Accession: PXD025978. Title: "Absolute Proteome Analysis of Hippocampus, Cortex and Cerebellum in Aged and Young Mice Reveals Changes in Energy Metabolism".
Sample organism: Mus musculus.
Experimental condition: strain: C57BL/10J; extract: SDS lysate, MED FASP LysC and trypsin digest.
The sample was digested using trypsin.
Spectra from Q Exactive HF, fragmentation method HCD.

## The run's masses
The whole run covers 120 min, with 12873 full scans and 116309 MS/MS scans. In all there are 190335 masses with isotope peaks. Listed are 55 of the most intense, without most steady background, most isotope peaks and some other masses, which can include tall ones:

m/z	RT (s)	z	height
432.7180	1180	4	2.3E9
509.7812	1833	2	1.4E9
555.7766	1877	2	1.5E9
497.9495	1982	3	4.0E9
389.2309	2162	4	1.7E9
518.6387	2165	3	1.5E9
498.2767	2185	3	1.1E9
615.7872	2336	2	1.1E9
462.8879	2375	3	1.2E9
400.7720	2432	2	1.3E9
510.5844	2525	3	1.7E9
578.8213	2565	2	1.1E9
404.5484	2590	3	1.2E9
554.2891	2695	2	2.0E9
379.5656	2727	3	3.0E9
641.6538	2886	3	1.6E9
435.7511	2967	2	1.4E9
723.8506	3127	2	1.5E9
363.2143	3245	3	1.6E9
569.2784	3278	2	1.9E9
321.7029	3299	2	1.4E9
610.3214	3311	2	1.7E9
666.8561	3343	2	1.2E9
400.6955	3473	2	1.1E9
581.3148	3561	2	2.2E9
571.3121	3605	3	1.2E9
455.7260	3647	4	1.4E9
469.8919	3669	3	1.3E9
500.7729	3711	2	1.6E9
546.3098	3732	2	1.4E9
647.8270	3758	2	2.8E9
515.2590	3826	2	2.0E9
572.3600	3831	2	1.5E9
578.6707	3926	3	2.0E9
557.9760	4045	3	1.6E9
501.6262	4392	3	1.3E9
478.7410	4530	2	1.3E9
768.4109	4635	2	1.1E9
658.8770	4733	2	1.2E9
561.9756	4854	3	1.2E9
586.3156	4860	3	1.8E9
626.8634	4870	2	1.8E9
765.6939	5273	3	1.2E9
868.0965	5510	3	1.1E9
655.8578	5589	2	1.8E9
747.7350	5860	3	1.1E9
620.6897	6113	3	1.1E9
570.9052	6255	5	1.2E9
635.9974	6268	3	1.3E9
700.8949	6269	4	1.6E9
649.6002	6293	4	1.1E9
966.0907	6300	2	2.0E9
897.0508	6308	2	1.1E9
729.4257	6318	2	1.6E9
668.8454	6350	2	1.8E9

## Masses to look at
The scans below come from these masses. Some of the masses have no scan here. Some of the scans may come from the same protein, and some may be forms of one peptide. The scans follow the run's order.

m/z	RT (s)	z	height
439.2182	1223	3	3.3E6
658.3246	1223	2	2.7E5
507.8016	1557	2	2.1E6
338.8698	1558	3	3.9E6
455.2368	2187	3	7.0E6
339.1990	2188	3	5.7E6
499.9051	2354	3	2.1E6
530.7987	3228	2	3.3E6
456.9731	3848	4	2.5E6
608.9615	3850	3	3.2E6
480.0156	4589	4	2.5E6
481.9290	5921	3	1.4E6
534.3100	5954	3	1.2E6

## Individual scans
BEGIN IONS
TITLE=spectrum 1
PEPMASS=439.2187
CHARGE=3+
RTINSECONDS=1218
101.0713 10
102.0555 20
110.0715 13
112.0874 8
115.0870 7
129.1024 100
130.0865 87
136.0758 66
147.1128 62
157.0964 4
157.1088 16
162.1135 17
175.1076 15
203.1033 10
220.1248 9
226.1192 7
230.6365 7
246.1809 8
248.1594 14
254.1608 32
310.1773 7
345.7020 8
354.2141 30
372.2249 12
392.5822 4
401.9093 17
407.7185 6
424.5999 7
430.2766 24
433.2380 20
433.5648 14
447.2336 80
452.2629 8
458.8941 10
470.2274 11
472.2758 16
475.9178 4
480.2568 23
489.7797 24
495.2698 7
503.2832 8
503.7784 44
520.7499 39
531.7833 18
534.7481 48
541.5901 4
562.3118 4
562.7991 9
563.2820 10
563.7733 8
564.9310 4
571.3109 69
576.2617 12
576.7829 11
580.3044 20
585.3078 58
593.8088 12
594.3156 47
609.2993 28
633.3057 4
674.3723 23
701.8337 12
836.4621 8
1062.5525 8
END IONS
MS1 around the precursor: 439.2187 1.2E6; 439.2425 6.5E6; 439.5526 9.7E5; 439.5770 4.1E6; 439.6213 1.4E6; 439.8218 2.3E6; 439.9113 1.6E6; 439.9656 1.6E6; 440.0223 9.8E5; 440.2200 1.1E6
Hits:
  [Acetyl]-SRYGRYGGETK: 0.90
Source protein: Isoform 3 of Serine/arginine-rich splicing factor 7 (Srsf7, Q8BL97-3)
Identified fragments: a1 (102.0555); imm. R-NH3 (112.0874); y1-H2O (129.1024); y1-NH3 (130.0865); imm. Y (136.0758); y1 (147.1128); y2 (248.1594); b8^2 (470.2274); b9^2 (534.7481); b10-H2O^2 (576.2617); y10^2 (593.8088)

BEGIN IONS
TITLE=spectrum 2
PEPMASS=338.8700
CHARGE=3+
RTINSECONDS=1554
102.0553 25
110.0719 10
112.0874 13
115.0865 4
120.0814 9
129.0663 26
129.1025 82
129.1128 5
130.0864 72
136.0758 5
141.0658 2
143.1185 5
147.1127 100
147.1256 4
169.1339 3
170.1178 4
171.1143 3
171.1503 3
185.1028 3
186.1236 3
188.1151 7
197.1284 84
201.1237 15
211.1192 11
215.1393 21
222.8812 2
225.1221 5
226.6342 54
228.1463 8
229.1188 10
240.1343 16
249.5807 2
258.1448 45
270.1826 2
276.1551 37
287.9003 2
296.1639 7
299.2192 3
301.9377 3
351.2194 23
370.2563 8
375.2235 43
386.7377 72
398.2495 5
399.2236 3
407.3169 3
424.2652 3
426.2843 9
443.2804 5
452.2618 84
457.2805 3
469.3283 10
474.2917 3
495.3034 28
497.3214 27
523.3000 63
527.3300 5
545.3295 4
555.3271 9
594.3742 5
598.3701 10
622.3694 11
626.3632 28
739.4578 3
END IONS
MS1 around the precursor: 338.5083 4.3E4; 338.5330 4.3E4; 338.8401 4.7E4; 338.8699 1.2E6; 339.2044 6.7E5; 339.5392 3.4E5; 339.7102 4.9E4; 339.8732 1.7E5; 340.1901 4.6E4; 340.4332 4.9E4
Hits:
  EIARAVVEK: 0.99
Source protein: Protein CutA (Cuta, Q9CQ89)
Identified fragments: a1 (102.0553); imm. R-NH3 (112.0874); y1-H2O (129.1025); imm. R (129.1128); y1-NH3 (130.0864); int. AV-CO (143.1185); y1 (147.1127); int. AV (171.1143); y3^2 (188.1151); int. VE-CO (201.1237); a2 (215.1393); b2-H2O (225.1221); b4-H2O^2 (226.6342); int. AR (228.1463); int. VE (229.1188); y2-H2O (258.1448); int. AVV (270.1826); y2 (276.1551); b3-H2O (296.1639); y6^2 (351.2194); y3 (375.2235); y7^2 (386.7377); int. ARAV (398.2495); int. AVVE (399.2236); int. RAVV (426.2843); y8^2 (443.2804); b4-H2O (452.2618); y4 (474.2917); b5-H2O (523.3000); y5 (545.3295); b6-H2O (622.3694)

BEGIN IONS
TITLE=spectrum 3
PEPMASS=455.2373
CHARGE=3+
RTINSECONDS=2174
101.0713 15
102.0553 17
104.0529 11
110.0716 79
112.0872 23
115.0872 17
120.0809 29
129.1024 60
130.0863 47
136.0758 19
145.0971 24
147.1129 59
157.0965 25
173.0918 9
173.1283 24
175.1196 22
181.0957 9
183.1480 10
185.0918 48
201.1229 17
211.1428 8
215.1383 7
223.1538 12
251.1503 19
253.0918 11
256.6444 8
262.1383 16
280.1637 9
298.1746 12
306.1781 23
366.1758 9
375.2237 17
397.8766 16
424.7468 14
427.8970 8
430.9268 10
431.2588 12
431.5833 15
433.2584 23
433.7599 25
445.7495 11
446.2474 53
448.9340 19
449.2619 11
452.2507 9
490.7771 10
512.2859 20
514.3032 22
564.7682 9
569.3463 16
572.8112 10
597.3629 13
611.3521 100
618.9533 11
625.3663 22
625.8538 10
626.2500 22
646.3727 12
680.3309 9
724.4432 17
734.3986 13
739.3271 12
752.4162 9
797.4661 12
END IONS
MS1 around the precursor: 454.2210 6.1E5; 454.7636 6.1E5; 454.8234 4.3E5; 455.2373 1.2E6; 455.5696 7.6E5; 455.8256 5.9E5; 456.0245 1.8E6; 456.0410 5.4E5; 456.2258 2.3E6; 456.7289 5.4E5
Hits:
  TAHDSNILHIDK: 0.99
Source protein: WD repeat-containing protein 41 (Wdr41, Q3UDP0)
Identified fragments: imm. H (110.0716); y1-H2O (129.1024); y1-NH3 (130.0863); a2 (145.0971); y1 (147.1129); b2 (173.0918); y4^2 (256.6444); y2 (262.1383); int. HID (366.1758); y3 (375.2237); y10^3 (397.8766); y4 (512.2859); y5 (625.3663); b6 (626.2500); b7 (739.3271)

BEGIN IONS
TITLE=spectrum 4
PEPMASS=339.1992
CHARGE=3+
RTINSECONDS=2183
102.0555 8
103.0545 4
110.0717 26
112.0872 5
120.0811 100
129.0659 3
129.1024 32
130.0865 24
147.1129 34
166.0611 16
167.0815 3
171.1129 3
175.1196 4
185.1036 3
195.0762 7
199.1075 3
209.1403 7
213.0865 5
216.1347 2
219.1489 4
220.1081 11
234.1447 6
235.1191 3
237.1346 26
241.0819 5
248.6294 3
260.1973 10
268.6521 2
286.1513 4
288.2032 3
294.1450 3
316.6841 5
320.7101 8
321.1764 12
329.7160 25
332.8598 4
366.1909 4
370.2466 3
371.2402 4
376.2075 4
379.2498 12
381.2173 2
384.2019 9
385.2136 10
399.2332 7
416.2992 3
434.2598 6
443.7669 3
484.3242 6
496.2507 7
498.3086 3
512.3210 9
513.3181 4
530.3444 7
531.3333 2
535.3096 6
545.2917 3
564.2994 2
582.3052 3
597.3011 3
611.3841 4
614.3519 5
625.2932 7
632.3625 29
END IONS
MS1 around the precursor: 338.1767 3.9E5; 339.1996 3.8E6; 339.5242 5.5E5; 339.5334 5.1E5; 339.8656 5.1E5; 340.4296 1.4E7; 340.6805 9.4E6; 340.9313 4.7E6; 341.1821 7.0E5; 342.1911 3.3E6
Hits:
  EEVREILK: 0.99
Source protein: Isopentenyl-diphosphate Delta-isomerase 1 (Idi1, P58044)
Identified fragments: a1 (102.0555); imm. R-NH3 (112.0872); y1-H2O (129.1024); y1-NH3 (130.0865); y1 (147.1129); b2-H2O (241.0819); b4-H2O^2 (248.6294); y2 (260.1973); y5-H2O^2 (320.7101); y5^2 (329.7160); y6-H2O^2 (370.2466); y6^2 (379.2498); int. REI (399.2332); y7^2 (443.7669); b4-H2O (496.2507); int. REIL (512.3210); b5-H2O (625.2932)
Probable co-eluting peptide: FVHPTLSSK, 3+, precursor 339.19. Ions: y2 (234.1447); y3 (321.1764); b3 (384.2019); y4 (434.2598); y5 (535.3096); b5 (582.3052); y6 (632.3625)

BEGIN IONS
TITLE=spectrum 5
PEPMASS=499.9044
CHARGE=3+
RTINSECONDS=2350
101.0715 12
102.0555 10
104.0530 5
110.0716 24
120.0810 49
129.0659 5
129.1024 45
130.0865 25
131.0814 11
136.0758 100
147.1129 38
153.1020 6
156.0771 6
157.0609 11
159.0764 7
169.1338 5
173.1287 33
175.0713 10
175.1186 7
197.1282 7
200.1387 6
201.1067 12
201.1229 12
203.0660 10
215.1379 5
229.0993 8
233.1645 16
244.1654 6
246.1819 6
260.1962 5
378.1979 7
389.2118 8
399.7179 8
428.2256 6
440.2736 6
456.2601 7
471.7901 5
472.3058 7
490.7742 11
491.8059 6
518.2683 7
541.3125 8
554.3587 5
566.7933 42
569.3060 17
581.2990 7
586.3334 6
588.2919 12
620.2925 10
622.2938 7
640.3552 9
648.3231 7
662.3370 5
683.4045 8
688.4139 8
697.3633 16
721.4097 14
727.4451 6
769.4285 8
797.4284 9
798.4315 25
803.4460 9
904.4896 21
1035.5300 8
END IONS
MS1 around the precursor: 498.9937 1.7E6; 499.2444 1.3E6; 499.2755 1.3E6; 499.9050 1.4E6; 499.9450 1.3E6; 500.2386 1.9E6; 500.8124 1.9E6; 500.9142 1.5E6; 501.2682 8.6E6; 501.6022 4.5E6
Hits:
  SDYPMTDGQLRSK: 0.99
Source protein: Ubiquitin domain-containing protein 2 (Ubtd2, Q6PGH0) (or a close relative)
Identified fragments: imm. Q (101.0715); imm. M (104.0530); y1-H2O (129.1024); y1-NH3 (130.0865); imm. Y (136.0758); y1 (147.1129); a2 (175.0713); b2 (203.0660); y10^3 (378.1979); y9^2 (518.2683); y10^2 (566.7933); y11^2 (648.3231); y6 (688.4139); y7 (803.4460); y8 (904.4896); y9 (1035.5300)

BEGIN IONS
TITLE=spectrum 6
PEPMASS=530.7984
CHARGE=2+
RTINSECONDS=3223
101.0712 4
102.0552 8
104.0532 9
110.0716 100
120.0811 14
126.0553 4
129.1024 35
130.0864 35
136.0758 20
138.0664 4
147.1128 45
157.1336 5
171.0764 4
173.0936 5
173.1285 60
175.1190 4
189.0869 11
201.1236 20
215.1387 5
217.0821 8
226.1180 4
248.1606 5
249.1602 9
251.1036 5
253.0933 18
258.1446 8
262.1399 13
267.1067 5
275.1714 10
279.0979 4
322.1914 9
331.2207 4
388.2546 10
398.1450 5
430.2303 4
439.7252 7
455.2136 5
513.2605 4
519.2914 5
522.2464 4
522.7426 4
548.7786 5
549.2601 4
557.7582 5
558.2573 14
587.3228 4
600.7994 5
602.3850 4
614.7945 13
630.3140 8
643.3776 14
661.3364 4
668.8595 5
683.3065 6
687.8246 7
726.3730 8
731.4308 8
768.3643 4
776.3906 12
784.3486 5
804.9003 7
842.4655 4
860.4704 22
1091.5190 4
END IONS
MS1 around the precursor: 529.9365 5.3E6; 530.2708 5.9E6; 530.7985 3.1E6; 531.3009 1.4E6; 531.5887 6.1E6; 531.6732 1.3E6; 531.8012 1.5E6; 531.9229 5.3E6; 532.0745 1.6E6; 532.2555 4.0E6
Hits:
  SLEETIIQK: 0.99
Source protein: Golgi-specific brefeldin A-resistance guanine nucleotide exchange factor 1 (Gbf1, Q6DFZ1)
Identified fragments: imm. Q (101.0712); imm. E (102.0552); y1-H2O (129.1024); y1-NH3 (130.0864); y1 (147.1128); a2 (173.1285); b2 (201.1236); y2-NH3 (258.1446); y2 (275.1714); y3 (388.2546); y5 (602.3850); y6 (731.4308); y7-H2O (842.4655); y7 (860.4704)

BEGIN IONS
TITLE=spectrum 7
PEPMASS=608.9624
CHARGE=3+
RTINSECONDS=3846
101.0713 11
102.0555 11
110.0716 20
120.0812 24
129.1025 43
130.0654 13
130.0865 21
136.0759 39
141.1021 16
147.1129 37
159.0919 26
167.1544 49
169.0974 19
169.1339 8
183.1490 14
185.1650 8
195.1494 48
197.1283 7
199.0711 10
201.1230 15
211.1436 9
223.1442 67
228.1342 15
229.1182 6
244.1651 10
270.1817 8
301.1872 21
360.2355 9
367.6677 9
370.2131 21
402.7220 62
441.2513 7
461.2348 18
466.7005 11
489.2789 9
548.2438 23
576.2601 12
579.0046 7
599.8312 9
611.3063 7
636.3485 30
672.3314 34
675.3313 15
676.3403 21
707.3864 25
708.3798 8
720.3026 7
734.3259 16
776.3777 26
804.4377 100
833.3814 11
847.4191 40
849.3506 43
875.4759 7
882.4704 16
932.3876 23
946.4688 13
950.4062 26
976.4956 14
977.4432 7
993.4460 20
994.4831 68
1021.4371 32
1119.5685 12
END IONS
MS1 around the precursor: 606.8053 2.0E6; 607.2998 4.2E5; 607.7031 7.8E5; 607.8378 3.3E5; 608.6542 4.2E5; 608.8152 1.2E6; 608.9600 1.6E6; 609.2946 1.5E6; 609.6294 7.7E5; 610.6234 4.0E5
Hits:
  RDEFWDTAPAFEGRK: 0.99
Source protein: Ubiquitin domain-containing protein 2 (Ubtd2, Q6PGH0) (or a close relative)
Identified fragments: imm. E (102.0555); imm. F (120.0812); y1-H2O (129.1025); y1-NH3 (130.0865); y1 (147.1129); imm. W (159.0919); y3 (360.2355); b5^2 (367.6677); y7^2 (402.7220); b7-H2O^2 (466.7005); y4 (489.2789); b4 (548.2438); y5 (636.3485); y6 (707.3864); b5 (734.3259); y7 (804.4377); b6 (849.3506); y8 (875.4759); b7-H2O (932.3876); b7 (950.4062); a8 (993.4460); b8 (1021.4371)

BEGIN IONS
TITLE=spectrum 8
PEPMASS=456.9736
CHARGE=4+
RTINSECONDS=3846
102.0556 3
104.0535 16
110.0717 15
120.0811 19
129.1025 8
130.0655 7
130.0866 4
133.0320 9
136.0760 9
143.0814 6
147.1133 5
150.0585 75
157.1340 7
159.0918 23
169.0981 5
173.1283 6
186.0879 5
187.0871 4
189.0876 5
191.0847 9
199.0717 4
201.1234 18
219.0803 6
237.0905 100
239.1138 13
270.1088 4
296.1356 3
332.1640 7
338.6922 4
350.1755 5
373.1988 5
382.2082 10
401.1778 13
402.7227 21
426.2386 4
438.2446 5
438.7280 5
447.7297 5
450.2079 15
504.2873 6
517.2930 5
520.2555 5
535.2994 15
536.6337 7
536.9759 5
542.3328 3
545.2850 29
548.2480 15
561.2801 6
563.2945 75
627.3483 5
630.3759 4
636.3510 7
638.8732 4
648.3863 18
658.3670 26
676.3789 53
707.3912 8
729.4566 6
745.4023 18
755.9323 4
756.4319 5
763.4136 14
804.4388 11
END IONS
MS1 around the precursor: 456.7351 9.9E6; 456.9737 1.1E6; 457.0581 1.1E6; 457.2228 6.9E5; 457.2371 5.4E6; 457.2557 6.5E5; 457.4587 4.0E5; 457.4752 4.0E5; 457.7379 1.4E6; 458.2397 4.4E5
Same neutral mass as scan 7, in a different charge state and at about the same time. Recurring here: that scan's b4, y1, y5, y6, y7 and y7^2.
Hits:
  RDEFWDTAPAFEGRK: 0.99
Source protein: Ubiquitin domain-containing protein 2 (Ubtd2, Q6PGH0) (or a close relative)
Identified fragments: imm. E (102.0556); imm. F (120.0811); y1-H2O (129.1025); y1-NH3 (130.0866); y1 (147.1133); imm. W (159.0918); b3 (401.1778); y7^2 (402.7227); y8^2 (438.2446); a4 (520.2555); b4 (548.2480); y5 (636.3510); y6 (707.3912); y7 (804.4388)

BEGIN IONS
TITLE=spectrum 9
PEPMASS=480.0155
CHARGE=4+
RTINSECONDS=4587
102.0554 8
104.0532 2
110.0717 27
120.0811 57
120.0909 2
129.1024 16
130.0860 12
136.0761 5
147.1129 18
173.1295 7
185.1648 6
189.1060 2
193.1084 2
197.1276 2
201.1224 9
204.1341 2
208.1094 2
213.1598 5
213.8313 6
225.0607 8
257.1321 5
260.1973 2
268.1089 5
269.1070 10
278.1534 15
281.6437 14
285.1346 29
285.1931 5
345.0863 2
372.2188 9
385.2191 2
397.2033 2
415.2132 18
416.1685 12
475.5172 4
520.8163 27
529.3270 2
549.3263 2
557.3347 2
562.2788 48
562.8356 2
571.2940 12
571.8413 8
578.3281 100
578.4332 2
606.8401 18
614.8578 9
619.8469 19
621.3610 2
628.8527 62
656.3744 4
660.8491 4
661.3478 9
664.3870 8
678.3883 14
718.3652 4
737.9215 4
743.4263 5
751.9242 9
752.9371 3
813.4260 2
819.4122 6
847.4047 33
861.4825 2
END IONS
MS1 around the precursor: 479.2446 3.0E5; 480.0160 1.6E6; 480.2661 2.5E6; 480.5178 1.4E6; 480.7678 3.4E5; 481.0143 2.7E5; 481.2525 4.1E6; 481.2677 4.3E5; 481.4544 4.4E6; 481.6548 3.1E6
Hits:
  DLRLVVRSTDTVFHMK: 0.99
Source protein: Ubiquitin domain-containing protein 2 (Ubtd2, Q6PGH0)
Identified fragments: imm. M (104.0532); imm. H (110.0717); imm. F (120.0811); y1-H2O (129.1024); y1-NH3 (130.0860); y1 (147.1129); int. LV-CO (185.1648); a2 (201.1224); y3^2 (208.1094); int. LV (213.1598); int. HM (269.1070); y2 (278.1534); y4^2 (281.6437); int. FH (285.1346); b3 (385.2191); y3-H2O (397.2033); y3 (415.2132); precursor-H2O^4 (475.5172); b9^2 (520.8163); y4 (562.2788); b10^2 (578.3281); b11-H2O^2 (619.8469); b11^2 (628.8527); y11^2 (660.8491); y5 (661.3478); b12^2 (678.3883); b13^2 (751.9242)

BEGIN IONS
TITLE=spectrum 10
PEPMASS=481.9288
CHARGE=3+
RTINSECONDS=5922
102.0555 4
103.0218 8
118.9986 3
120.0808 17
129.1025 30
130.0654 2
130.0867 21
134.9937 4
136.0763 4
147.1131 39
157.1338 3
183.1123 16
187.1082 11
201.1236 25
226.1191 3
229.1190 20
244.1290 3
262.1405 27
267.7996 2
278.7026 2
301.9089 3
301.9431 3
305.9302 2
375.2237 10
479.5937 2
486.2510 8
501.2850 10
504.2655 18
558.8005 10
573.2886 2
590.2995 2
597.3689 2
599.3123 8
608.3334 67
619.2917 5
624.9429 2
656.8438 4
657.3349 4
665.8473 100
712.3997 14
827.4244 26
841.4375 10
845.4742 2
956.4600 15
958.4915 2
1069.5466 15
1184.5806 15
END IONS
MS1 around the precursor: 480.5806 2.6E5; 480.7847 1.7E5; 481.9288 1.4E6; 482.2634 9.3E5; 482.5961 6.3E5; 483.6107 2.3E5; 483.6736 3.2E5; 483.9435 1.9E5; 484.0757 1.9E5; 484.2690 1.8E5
Hits:
  LDVDRILDELDK: 0.99
Source protein: RNA polymerase II-associated protein 3 (Rpap3, Q9D706)
Identified fragments: imm. E (102.0555); y1-H2O (129.1025); y1-NH3 (130.0867); y1 (147.1131); a2 (201.1236); b2 (229.1190); y2-H2O (244.1290); y2 (262.1405); y3 (375.2237); y4-H2O (486.2510); y8^2 (501.2850); y4 (504.2655); y9^2 (558.8005); b5 (599.3123); y10^2 (608.3334); y5 (619.2917); y11-H2O^2 (656.8438); y11-NH3^2 (657.3349); y11^2 (665.8473); b6 (712.3997); b9 (1069.5466)

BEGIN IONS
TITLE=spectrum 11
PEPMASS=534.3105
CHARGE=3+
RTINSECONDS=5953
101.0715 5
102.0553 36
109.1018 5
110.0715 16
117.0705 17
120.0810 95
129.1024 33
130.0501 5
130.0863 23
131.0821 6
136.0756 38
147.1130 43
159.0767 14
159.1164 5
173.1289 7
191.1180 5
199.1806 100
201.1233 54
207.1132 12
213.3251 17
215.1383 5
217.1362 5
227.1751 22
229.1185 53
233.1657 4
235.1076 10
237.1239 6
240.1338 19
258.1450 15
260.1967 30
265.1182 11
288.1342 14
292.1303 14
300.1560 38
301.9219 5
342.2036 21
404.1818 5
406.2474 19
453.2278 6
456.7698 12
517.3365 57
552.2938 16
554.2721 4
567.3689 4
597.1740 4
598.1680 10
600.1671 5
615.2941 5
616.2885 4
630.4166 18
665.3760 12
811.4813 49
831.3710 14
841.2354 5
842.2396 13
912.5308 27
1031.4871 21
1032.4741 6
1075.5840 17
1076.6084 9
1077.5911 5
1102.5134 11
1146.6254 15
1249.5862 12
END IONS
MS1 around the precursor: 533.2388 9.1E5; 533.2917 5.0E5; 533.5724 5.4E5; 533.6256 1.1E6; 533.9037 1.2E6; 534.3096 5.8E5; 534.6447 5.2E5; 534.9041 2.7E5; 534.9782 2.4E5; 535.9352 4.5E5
Hits:
  LIDLAYTPFHAVLK: 0.99
Source protein: Integrator complex subunit 14 (Ints14, Q8R3P6)
Identified fragments: imm. H (110.0715); imm. F (120.0810); y1-H2O (129.1024); y1-NH3 (130.0863); imm. Y (136.0756); y1 (147.1130); a2 (199.1806); int. ID-CO (201.1233); int. AY-CO (207.1132); b2 (227.1751); int. ID (229.1185); int. AY (235.1076); int. YT-CO (237.1239); y2 (260.1967); int. YT (265.1182); int. DLA (300.1560); b3 (342.2036); y7^2 (406.2474); int. PFHA (453.2278); y8^2 (456.7698); int. PFHAV (552.2938); y5 (567.3689); int. PFHAVL (665.3760); y7 (811.4813); y8 (912.5308); y9 (1075.5840); y10 (1146.6254)

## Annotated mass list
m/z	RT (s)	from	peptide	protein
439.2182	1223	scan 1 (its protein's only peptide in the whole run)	[Acetyl]-SRYGRYGGETK	Srsf7 (rests on one peptide)
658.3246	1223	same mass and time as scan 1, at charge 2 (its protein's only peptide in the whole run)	[Acetyl]-SRYGRYGGETK	Srsf7 (rests on one peptide)
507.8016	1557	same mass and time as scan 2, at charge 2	EIARAVVEK	Cuta
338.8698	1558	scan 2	EIARAVVEK	Cuta
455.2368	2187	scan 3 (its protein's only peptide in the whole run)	TAHDSNILHIDK	Wdr41 (rests on one peptide)
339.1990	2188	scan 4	EEVREILK	Idi1
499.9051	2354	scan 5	SDYPMTDGQLRSK	Ubtd2 (or a close relative)
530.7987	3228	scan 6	SLEETIIQK	Gbf1
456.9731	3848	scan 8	RDEFWDTAPAFEGRK	Ubtd2 (or a close relative)
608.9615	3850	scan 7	RDEFWDTAPAFEGRK	Ubtd2 (or a close relative)
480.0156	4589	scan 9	DLRLVVRSTDTVFHMK	Ubtd2
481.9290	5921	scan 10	LDVDRILDELDK	Rpap3
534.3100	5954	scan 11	LIDLAYTPFHAVLK	Ints14

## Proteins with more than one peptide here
- Scans 5, 7, 8 and 9: 3 peptides of Ubiquitin domain-containing protein 2 (Ubtd2, Q6PGH0). These scans cover residues 41-68 and 163-178 of its 234 residues. 2 of the peptides could also come from a close relative.